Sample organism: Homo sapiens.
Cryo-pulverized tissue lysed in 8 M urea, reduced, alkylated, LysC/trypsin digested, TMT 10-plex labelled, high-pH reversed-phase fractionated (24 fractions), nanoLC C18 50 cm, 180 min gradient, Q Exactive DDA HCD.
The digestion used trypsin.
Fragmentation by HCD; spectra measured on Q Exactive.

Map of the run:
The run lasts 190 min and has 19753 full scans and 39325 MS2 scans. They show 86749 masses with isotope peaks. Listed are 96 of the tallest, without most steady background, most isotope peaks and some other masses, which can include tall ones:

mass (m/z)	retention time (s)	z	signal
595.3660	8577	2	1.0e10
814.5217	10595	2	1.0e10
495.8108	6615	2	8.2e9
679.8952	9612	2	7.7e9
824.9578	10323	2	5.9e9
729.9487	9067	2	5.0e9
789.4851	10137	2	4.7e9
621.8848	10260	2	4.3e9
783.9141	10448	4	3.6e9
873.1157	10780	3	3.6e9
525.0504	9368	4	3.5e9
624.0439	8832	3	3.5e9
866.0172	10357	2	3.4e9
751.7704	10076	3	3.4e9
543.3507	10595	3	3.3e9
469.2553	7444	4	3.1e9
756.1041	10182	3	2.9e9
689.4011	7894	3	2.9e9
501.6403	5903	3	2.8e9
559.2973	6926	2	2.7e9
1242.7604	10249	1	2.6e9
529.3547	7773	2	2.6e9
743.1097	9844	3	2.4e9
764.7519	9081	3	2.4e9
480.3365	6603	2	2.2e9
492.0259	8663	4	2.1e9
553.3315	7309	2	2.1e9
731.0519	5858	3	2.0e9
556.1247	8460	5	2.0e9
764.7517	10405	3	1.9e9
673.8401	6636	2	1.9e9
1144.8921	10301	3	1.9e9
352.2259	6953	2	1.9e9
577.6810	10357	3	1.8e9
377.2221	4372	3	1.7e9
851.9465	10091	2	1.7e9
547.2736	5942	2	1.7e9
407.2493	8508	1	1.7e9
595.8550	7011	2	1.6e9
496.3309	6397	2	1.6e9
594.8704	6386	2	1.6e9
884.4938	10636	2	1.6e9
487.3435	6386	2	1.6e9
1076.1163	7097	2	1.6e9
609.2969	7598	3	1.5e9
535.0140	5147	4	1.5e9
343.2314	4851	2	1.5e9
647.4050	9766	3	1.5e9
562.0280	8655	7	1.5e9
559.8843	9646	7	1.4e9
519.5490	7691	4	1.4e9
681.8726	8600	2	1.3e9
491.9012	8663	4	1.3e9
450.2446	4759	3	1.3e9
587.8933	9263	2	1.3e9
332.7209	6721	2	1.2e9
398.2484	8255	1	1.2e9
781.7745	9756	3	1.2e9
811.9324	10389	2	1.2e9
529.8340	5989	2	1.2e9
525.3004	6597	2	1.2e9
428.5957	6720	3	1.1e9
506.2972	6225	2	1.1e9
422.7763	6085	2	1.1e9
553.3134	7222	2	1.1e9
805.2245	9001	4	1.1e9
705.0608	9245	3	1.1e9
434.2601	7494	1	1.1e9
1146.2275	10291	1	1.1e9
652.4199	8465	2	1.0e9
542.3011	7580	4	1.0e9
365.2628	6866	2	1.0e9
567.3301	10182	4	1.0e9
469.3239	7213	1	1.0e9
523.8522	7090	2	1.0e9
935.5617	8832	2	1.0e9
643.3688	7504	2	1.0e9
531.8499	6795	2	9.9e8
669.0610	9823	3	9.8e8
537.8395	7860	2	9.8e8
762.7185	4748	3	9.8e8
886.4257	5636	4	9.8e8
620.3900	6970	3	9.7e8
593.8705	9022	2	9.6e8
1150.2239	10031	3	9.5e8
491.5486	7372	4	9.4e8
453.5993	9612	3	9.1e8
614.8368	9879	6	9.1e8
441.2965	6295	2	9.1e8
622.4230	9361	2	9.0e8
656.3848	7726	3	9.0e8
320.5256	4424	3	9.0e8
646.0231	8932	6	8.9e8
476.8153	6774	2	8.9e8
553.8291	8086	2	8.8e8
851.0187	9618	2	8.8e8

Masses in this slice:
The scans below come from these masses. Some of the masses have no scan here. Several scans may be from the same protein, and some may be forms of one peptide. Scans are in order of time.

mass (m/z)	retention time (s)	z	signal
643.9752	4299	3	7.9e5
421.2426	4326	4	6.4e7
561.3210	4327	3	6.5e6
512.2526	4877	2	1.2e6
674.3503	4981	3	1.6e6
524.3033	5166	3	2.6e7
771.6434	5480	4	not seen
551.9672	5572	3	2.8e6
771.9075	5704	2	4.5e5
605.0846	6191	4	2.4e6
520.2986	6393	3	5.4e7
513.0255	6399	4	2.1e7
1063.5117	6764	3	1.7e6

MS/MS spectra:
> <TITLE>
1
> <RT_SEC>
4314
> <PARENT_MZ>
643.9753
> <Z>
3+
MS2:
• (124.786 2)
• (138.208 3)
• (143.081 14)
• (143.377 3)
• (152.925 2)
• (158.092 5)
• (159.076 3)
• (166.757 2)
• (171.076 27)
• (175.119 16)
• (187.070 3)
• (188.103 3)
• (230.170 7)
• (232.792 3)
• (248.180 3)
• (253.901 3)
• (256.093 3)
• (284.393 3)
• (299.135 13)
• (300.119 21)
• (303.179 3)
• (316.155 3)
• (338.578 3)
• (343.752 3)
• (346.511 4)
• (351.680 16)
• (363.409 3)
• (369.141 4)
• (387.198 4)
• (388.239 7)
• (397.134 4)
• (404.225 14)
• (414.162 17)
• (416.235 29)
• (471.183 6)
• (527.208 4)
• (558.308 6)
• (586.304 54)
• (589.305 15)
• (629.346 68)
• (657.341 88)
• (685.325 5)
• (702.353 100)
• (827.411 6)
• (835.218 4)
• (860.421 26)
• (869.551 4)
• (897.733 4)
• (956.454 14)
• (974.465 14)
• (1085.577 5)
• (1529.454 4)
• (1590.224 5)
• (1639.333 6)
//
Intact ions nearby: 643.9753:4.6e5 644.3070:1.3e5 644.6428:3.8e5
What each peak is:
  175.12 y1 +R
  303.18 y3 +GA
  404.23 y4 +T
  589.31 y6 +GQ
  702.35 y7 +P[Oxidation]
  351.68 y7++
  860.42 y9 +GT
  974.47 y10 +N
  416.24 b2 +[TMT6plex]-GE
  586.30 b4 +P[Oxidation]G
  657.34 b5 +A
  827.41 b7 +P[Oxidation]G
  956.45 b8 +E
  158.09 y1-NH3
  387.20 y4-NH3
  685.33 y7-NH3
  388.24 a2
  558.31 a4
  629.35 a5
  143.08 int. P[Oxidation]G-CO
  159.08 int. GT
  171.08 int. P[Oxidation]G
  187.07 int. GE
  299.14 int. P[Oxidation]GQ
  300.12 int. EP[Oxidation]G
  414.16 int. P[Oxidation]GEN
  471.18 int. P[Oxidation]GENG
  230.17 cleaved tag
Possible sequences:
* [TMT6plex]-GEP[Oxidation]GAP[Oxidation]GENGTP[Oxidation]GQTGAR | 0.75
* something unlisted | 0.25
From: Collagen alpha-2(I) chain (COL1A2, P08123), if the peptide is right

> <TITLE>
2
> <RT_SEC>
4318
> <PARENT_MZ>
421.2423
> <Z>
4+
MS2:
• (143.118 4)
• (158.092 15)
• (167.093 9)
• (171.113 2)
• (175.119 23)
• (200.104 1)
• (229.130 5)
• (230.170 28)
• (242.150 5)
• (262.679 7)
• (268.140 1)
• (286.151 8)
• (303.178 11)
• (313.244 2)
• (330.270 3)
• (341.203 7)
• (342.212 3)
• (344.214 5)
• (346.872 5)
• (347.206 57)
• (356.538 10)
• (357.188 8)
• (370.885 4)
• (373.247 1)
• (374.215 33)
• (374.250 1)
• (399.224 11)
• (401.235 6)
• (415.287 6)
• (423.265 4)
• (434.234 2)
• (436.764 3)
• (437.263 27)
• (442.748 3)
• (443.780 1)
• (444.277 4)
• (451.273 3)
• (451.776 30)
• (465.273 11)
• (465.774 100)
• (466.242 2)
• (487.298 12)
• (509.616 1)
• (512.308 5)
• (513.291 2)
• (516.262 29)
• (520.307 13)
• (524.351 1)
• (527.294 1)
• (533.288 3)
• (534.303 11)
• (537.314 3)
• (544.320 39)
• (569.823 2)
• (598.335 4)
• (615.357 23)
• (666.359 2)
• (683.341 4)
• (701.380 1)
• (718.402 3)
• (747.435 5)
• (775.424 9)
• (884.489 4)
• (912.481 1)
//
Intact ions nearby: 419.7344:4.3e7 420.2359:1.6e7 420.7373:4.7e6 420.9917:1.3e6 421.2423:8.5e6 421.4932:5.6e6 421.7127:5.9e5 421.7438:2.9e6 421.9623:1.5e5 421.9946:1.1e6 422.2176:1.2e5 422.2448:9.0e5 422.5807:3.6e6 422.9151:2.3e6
What each peak is:
  175.12 y1 +R
  303.18 y3 +GA
  374.22 y4 +A
  487.30 y5 +L
  544.32 y6 +G
  615.36 y7 +A
  344.21 b1 +[TMT6plex]-N
  401.24 b2 +G
  516.26 b3 +D
  437.26 b4++ +K[TMT6plex]
  465.77 b5++ +G
  534.30 b6++ +H
  356.54 b6+++
  569.82 b7++ +A
  598.34 b8++ +G
  399.22 b8+++
  158.09 y1-NH3
  229.13 y2-NH3
  286.15 y3-NH3
  357.19 y4-NH3
  527.29 y6-NH3
  143.12 int. GL-CO
  171.11 int. GL
  200.10 int. AGA
  242.15 int. AGL
  415.29 int. K[TMT6plex]G
  230.17 cleaved tag
Possible sequences:
* [TMT6plex]-NGDK[TMT6plex]GHAGLAGAR | 0.99
From: Collagen alpha-2(I) chain (COL1A2, P08123)

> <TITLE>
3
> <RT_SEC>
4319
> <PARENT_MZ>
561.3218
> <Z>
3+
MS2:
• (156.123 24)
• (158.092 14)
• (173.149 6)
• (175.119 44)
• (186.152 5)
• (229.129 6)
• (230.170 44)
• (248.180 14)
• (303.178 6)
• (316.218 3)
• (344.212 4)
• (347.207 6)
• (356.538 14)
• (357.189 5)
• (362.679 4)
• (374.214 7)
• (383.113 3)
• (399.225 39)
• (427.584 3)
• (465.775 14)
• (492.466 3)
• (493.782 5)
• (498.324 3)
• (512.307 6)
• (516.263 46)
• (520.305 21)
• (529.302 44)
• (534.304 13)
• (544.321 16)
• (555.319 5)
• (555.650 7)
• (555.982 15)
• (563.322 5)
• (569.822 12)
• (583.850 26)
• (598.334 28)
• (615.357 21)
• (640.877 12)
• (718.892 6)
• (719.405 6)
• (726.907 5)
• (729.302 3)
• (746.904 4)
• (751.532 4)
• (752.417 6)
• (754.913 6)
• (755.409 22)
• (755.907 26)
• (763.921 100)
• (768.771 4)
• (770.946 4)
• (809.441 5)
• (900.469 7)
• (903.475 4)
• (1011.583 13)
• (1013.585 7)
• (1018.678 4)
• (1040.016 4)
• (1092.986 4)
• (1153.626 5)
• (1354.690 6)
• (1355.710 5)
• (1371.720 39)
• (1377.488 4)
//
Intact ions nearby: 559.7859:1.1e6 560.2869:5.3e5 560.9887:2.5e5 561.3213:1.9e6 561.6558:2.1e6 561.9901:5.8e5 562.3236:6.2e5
Same neutral mass as scan 2, in a different charge state and at about the same time. Shared peaks include scan 2's b6++, b7++, b8++, y1, y3, y4, y6 and y7.
What each peak is:
  175.12 y1 +R
  303.18 y3 +GA
  374.21 y4 +A
  544.32 y6 +GL
  615.36 y7 +A
  752.42 y8 +H
  809.44 y9 +G
  583.85 y10++ +K[TMT6plex]
  344.21 b1 +[TMT6plex]-N
  516.26 b3 +GD
  465.78 b5++ +K[TMT6plex]G
  534.30 b6++ +H
  569.82 b7++ +A
  598.33 b8++ +G
  158.09 y1-NH3
  229.13 y2-NH3
  357.19 y4-NH3
  316.22 a1
  555.32 p-H2O+++
  555.65 p-NH3+++
  230.17 cleaved tag
Possible sequences:
* [TMT6plex]-NGDK[TMT6plex]GHAGLAGAR | 0.99
From: Collagen alpha-2(I) chain (COL1A2, P08123)

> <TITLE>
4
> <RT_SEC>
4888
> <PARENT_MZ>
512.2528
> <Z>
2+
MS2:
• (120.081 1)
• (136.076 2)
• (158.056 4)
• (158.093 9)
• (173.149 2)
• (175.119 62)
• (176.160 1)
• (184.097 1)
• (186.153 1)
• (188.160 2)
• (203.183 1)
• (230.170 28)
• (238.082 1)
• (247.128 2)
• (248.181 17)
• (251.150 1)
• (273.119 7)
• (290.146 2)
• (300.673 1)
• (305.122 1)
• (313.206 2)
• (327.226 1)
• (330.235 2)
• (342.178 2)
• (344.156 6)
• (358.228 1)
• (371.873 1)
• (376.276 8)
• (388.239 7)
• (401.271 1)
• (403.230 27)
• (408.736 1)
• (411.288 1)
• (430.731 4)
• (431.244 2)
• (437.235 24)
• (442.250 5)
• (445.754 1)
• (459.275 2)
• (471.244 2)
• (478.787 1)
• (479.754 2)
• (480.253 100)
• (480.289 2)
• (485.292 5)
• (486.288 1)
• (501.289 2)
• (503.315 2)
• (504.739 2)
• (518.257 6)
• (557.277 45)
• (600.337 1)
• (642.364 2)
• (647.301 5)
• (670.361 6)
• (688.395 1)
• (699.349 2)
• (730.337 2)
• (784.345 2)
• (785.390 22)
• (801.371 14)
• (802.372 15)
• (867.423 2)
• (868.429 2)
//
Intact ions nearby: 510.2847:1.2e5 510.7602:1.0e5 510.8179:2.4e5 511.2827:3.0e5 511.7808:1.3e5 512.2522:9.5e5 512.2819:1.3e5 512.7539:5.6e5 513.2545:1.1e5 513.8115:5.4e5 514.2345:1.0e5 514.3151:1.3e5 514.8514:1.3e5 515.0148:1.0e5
What each peak is: none
Possible sequences: unidentified

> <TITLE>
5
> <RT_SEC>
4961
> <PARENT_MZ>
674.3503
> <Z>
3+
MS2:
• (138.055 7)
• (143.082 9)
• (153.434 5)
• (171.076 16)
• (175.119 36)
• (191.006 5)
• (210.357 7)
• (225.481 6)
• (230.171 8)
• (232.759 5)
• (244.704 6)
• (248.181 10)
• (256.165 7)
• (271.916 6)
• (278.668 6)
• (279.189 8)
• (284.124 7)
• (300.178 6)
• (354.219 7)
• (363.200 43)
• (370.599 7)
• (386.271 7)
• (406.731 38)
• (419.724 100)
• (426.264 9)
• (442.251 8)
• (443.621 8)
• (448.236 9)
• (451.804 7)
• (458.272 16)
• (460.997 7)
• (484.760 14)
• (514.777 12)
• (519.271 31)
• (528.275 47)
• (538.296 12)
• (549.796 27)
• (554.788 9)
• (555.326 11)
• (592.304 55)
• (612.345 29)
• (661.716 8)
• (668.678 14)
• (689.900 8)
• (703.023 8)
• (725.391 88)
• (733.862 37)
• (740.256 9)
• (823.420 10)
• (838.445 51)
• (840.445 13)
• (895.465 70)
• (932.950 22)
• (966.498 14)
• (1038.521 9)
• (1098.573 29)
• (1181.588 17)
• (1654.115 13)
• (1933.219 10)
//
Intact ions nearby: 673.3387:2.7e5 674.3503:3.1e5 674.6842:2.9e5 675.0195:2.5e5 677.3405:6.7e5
What each peak is:
  175.12 y1 +R
  458.27 y4 +P[Oxidation]GL
  555.33 y5 +P
  612.35 y6 +G
  725.39 y7 +P[Oxidation]
  363.20 y7++
  838.45 y8 +P[Oxidation]
  419.72 y8++
  895.47 y9 +G
  448.24 y9++
  966.50 y10 +A
  1181.59 y13 +AGS
  386.27 b1 +[TMT6plex]-R
  840.45 b6
  484.76 b8++ +AG
  528.28 b9++ +S
  592.30 b11++ +AG
  733.86 b14++ +P[Oxidation]P[Oxidation]G
  538.30 y5-NH3
  426.26 b2-NH3
  823.42 b6-NH3
  1038.52 b9-NH3
  519.27 b9-H2O++
  554.79 b10-H2O++
  668.68 p-NH3+++
  143.08 int. GP[Oxidation]-CO
  171.08 int. GP[Oxidation]
  284.12 int. GP[Oxidation]P[Oxidation]
  230.17 cleaved tag
Possible sequences:
* [TMT6plex]-RGPNGEAGSAGP[Oxidation]P[Oxidation]GPP[Oxidation]GLR | 0.75
* something unlisted | 0.25
From: Collagen alpha-2(I) chain (COL1A2, P08123), if the peptide is right

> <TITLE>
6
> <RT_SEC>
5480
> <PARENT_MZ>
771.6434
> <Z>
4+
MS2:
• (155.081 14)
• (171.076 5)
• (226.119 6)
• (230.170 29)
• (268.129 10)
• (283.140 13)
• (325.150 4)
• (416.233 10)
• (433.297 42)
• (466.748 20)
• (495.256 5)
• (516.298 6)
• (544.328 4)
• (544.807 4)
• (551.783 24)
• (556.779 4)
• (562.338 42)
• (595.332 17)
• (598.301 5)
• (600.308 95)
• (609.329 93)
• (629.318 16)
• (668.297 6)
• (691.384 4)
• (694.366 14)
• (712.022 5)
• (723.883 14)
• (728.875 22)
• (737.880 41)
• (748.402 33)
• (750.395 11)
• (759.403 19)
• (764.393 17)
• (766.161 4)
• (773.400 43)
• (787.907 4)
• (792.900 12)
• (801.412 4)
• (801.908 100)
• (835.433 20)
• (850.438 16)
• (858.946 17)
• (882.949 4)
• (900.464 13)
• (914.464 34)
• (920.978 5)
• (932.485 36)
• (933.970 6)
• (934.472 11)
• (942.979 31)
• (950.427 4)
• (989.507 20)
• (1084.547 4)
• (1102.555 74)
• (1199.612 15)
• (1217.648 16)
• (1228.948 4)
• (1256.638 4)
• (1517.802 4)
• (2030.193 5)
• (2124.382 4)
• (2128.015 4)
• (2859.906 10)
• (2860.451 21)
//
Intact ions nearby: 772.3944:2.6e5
What each peak is:
  433.30 y2 +GK[TMT6plex]
  562.34 y3 +E
  691.38 y4 +E
  748.40 y5 +G
  835.43 y6 +S
  932.49 y7 +P
  466.75 y7++
  989.51 y8 +G
  495.26 y8++
  1102.56 y9 +P[Oxidation]
  551.78 y9++
  1199.61 y10 +P
  600.31 y10++
  1256.64 y11 +G
  416.23 b2 +[TMT6plex]-GE
  516.30 b6++
  544.81 b7++ +G
  1217.65 b8 +E
  609.33 b8++
  694.37 b10++ +P[Oxidation]G
  737.88 b11++ +S
  773.40 b12++ +A
  801.91 b13++ +G
  850.44 b14++ +P
  914.46 b15++ +Q
  942.98 b16++ +G
  544.33 y3-H2O
  1084.55 y9-H2O
  728.88 b11-H2O++
  764.39 b12-H2O++
  792.90 b13-H2O++
  934.47 b16-NH3++
  155.08 int. GP
  171.08 int. P[Oxidation]G
  226.12 int. PQ
  268.13 int. GPP[Oxidation]
  283.14 int. GPQ
  325.15 int. GPP[Oxidation]G
  230.17 cleaved tag
Possible sequences:
* [TMT6plex]-GESGNK[TMT6plex]GEP[Oxidation]GSAGPQGPP[Oxidation]GPSGEEGK[TMT6plex] | 0.75
* something unlisted | 0.25
From: Collagen alpha-2(I) chain (COL1A2, P08123), if the peptide is right

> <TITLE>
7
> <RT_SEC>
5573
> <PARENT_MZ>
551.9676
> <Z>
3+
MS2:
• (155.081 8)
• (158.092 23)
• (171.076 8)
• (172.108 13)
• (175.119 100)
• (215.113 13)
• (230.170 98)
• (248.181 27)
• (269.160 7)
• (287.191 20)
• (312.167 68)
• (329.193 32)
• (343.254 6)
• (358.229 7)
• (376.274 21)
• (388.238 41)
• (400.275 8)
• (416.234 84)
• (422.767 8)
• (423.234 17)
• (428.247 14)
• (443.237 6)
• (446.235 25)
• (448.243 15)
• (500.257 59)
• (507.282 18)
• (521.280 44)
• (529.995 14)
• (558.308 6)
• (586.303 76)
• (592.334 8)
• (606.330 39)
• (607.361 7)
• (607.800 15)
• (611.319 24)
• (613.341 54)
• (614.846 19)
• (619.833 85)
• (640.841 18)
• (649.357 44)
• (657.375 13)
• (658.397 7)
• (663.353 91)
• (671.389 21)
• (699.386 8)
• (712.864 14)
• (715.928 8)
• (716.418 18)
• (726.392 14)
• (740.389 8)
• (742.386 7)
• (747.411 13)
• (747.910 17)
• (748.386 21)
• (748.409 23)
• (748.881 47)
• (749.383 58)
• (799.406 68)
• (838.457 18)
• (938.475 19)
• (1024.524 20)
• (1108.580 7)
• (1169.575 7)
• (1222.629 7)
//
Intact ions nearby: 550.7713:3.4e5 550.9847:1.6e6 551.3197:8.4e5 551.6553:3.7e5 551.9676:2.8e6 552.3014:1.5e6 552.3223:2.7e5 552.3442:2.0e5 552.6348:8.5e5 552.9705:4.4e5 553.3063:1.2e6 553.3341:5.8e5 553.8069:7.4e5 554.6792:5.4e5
What each peak is:
  175.12 y1 +R
  329.19 y3 +PG
  443.24 y4 +N
  500.26 y5 +G
  613.34 y6 +I
  742.39 y7 +E
  799.41 y8 +G
  619.83 y12++
  287.19 b1 +[TMT6plex]-G
  416.23 b2 +E
  586.30 b4 +P[Oxidation]G
  699.39 b5 +L
  428.25 b6++ +R
  521.28 b8++ +GE
  606.33 b10++ +IG
  663.35 b11++ +N
  740.39 b13++ +PG
  158.09 y1-NH3
  215.11 y2-NH3
  312.17 y3-NH3
  938.48 y9-NH3
  1108.58 y11-NH3
  611.32 y12-NH3++
  838.46 b6-NH3
  448.24 b7-NH3++
  1024.52 b8-NH3
  388.24 a2
  558.31 a4
  671.39 a5
  155.08 int. PG
  171.08 int. P[Oxidation]G
  230.17 cleaved tag
Possible sequences:
* [TMT6plex]-GEP[Oxidation]GLRGEIGNPGR | 0.75
* something unlisted | 0.25
From: Collagen alpha-2(I) chain (COL1A2, P08123), if the peptide is right

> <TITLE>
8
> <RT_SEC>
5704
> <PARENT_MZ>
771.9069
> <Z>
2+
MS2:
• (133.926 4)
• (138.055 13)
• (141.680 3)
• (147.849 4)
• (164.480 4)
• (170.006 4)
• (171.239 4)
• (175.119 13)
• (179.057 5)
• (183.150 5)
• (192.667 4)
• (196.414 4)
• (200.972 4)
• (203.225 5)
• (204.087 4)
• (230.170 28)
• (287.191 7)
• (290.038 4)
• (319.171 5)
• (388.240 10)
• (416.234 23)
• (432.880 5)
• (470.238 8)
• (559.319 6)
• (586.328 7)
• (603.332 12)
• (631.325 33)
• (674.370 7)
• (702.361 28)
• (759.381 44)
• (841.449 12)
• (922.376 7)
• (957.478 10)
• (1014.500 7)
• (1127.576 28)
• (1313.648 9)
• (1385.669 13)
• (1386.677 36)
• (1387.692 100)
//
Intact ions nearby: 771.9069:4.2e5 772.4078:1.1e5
What each peak is:
  175.12 y1 +R
  319.17 y3 +GS
  586.33 y6 +GPI
  841.45 y9 +GPT
  1127.58 y13
  287.19 b1 +[TMT6plex]-G
  416.23 b2 +E
  631.33 b5 +SGA
  702.36 b6 +A
  759.38 b7 +G
  957.48 b9 +PT
  1014.50 b10 +G
  388.24 a2
  603.33 a5
  230.17 cleaved tag
Possible sequences:
* [TMT6plex]-GESGAAGPTGPIGSR | 0.99
From: Collagen alpha-2(I) chain (COL1A2, P08123)

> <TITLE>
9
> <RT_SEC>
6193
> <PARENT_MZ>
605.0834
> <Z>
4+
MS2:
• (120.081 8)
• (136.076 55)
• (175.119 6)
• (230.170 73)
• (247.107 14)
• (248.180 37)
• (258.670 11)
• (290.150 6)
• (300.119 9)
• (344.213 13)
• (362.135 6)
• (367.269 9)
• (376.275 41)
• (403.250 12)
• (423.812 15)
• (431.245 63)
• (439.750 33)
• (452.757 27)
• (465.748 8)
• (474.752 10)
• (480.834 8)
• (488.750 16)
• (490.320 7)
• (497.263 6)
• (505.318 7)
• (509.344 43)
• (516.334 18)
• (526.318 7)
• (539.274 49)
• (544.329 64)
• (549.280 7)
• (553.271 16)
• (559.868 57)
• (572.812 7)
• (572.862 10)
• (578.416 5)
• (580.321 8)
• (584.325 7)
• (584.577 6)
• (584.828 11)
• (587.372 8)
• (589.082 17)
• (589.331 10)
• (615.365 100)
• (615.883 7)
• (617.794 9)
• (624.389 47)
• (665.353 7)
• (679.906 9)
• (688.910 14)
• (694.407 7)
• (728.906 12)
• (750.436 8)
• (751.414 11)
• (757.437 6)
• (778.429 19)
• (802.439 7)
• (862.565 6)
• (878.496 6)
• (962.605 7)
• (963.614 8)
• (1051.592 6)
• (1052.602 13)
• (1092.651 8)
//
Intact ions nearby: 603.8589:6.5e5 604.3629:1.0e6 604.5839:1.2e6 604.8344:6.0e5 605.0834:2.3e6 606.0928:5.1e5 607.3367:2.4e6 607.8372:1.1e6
What each peak is:
  376.28 y1 +K[TMT6plex]
  367.27 y2++ +K[TMT6plex]
  423.81 y3++ +L
  480.83 y4++ +N
  509.34 y5++ +G
  559.87 y6++ +T
  624.39 y7++ +E
  688.91 y8++ +E
  344.21 b1 +[TMT6plex]-N
  431.25 b2 +S
  544.33 b3 +I
  615.37 b4 +A
  778.43 b5 +Y
  679.91 y8-H2O++
  526.32 b3-H2O
  403.25 a2
  516.33 a3
  587.37 a4
  750.44 a5
  136.08 imm Y
  230.17 cleaved tag
Possible sequences:
* [TMT6plex]-NSIAYM[Oxidation]DEETGNLK[TMT6plex]K[TMT6plex] picked at isotope +1 | 0.99
From: Collagen alpha-2(I) chain (COL1A2, P08123)

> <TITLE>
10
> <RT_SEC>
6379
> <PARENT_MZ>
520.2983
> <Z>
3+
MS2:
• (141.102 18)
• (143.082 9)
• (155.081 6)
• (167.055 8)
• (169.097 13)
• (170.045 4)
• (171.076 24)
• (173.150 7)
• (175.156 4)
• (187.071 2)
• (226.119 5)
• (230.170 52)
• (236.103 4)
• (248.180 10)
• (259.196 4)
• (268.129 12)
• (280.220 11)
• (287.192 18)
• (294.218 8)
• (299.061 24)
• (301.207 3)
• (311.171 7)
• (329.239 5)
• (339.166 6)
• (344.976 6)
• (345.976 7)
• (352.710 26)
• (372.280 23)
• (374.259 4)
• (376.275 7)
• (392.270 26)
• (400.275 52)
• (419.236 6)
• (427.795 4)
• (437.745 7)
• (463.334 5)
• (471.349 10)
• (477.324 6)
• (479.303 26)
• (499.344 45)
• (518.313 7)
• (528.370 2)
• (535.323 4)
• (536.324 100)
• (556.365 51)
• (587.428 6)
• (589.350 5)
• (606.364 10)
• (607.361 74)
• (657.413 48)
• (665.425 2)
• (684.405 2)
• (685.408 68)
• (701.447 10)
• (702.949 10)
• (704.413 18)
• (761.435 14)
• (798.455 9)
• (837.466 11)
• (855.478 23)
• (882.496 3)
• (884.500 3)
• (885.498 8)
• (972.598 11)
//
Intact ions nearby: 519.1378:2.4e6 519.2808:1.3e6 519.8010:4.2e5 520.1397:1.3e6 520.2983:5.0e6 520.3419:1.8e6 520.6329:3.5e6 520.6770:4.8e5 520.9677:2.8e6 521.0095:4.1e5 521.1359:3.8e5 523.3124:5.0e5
What each peak is: none
Possible sequences: not identified

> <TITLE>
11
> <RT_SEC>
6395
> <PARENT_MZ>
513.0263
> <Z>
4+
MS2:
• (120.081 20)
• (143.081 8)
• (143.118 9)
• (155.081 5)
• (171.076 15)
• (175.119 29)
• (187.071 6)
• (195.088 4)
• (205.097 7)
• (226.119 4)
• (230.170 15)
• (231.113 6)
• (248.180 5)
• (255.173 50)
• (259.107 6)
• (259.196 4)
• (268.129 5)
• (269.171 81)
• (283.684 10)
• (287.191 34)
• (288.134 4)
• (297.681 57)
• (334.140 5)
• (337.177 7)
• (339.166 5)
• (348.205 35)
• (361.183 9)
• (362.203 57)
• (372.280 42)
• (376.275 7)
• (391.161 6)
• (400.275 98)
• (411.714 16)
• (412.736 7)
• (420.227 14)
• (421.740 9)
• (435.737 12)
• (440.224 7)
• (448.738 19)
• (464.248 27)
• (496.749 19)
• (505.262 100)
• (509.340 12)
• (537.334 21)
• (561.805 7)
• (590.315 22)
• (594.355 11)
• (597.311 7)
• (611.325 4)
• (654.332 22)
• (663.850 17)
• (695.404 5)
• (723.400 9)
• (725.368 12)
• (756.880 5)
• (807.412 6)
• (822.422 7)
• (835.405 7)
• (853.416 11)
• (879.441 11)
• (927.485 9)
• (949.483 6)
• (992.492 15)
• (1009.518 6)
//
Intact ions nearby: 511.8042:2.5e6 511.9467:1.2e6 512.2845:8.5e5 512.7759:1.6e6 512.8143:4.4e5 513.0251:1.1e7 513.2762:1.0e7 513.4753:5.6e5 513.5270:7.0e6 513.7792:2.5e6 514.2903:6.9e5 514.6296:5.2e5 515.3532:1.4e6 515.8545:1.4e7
What each peak is:
  175.12 y1 +R
  361.18 y3 +GE
  420.23 y8++
  448.74 y9++ +G
  1009.52 y10 +P[Oxidation]
  505.26 y10++
  337.18 y10+++
  561.81 y11++ +L
  590.32 y12++ +G
  663.85 y13++ +F
  756.88 y15++ +GE
  287.19 b1 +[TMT6plex]-G
  400.28 b2 +L
  537.33 b3 +H
  269.17 b3++
  594.36 b4 +G
  297.68 b4++
  723.40 b5 +E
  362.20 b5++
  435.74 b6++ +F
  927.49 b7 +G
  464.25 b7++
  597.31 y5-NH3
  654.33 y6-NH3
  725.37 y7-NH3
  822.42 y8-NH3
  411.71 y8-NH3++
  879.44 y9-NH3
  440.22 y9-NH3++
  992.49 y10-NH3
  496.75 y10-NH3++
  259.20 a1
  372.28 a2
  509.34 a3
  695.40 a5
  143.08 int. P[Oxidation]G-CO
  155.08 int. GP
  171.08 int. P[Oxidation]G
  187.07 int. GE
  195.09 int. HG
  205.10 int. FG
  226.12 int. GPA
  268.13 int. P[Oxidation]GP
  334.14 int. GEF
  339.17 int. P[Oxidation]GPA
  391.16 int. GEFG
  120.08 imm F
  230.17 cleaved tag
Possible sequences:
* [TMT6plex]-GLHGEFGLP[Oxidation]GPAGPRGER | 0.90
From: Collagen alpha-2(I) chain (COL1A2, P08123)

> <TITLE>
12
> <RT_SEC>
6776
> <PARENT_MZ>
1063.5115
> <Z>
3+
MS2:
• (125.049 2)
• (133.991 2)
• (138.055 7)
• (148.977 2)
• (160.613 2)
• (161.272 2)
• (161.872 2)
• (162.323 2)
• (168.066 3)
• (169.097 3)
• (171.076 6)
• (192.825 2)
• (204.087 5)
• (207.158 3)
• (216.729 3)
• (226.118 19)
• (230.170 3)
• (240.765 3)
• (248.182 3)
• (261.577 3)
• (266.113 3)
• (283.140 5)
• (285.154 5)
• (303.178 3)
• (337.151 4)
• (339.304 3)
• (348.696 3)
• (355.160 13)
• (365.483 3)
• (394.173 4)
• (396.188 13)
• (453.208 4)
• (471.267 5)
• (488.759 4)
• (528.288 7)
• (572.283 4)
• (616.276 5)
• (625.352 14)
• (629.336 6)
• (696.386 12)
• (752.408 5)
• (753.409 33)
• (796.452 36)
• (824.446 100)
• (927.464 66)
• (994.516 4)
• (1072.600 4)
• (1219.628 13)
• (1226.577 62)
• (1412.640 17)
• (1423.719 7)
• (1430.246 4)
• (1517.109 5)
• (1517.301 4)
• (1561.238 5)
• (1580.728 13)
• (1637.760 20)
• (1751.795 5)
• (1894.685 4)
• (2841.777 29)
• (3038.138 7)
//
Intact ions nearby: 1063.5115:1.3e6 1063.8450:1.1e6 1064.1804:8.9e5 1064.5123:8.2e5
What each peak is:
  303.18 y3 +GAR
  471.27 y5 +PA
  528.29 y6 +G
  629.34 y7 +T
  927.46 y10 +P[Oxidation]GQ
  1226.58 y13 +P[Oxidation]GE
  1412.64 y15 +GE
  1580.73 y17 +PA
  1637.76 y18 +G
  625.35 b5
  696.39 b6 +A
  753.41 b7 +G
  824.45 b8 +A
  994.52 b10 +P[Oxidation]G
  1219.63 b12 +PQ
  1423.72 b14 +GF
  796.45 a8
  169.10 int. PA
  171.08 int. P[Oxidation]G
  226.12 int. PQ
  283.14 int. GPQ
  355.16 int. PAGE
  396.19 int. P[Oxidation]GPQ
  453.21 int. P[Oxidation]GPQG
  230.17 cleaved tag
Possible sequences:
* [TMT6plex]-GPP[Oxidation]GAAGAP[Oxidation]GPQGFQGPAGEP[Oxidation]GEP[Oxidation]GQTGPAGAR | 0.70
* something unlisted | 0.30
From: Collagen alpha-2(I) chain (COL1A2, P08123), if the peptide is right

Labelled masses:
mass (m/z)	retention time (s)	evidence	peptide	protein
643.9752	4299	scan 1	[TMT6plex]-GEP[Oxidation]GAP[Oxidation]GENGTP[Oxidation]GQTGAR (uncertain)	COL1A2, if the peptide is right
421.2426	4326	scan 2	[TMT6plex]-NGDK[TMT6plex]GHAGLAGAR	COL1A2
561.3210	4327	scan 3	[TMT6plex]-NGDK[TMT6plex]GHAGLAGAR	COL1A2
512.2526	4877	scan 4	unlabelled	-
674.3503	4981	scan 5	[TMT6plex]-RGPNGEAGSAGP[Oxidation]P[Oxidation]GPP[Oxidation]GLR (uncertain)	COL1A2, if the peptide is right
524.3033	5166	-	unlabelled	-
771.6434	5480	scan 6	[TMT6plex]-GESGNK[TMT6plex]GEP[Oxidation]GSAGPQGPP[Oxidation]GPSGEEGK[TMT6plex] (uncertain)	COL1A2, if the peptide is right
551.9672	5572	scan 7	[TMT6plex]-GEP[Oxidation]GLRGEIGNPGR (uncertain)	COL1A2, if the peptide is right
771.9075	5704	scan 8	[TMT6plex]-GESGAAGPTGPIGSR	COL1A2
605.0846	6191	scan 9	[TMT6plex]-NSIAYM[Oxidation]DEETGNLK[TMT6plex]K[TMT6plex] picked at isotope +1	COL1A2
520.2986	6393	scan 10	unlabelled	-
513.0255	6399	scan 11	[TMT6plex]-GLHGEFGLP[Oxidation]GPAGPRGER	COL1A2
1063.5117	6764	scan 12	[TMT6plex]-GPP[Oxidation]GAAGAP[Oxidation]GPQGFQGPAGEP[Oxidation]GEP[Oxidation]GQTGPAGAR (uncertain)	COL1A2, if the peptide is right

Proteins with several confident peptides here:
- Scans 2, 3, 8, 9 and 11: 4 peptides of Collagen alpha-2(I) chain (COL1A2, P08123). These scans cover residues 507-519, 574-591, 595-609 and 1274-1288 of its 1366 residues. Scans 1, 5, 6, 7 and 12 may belong here too.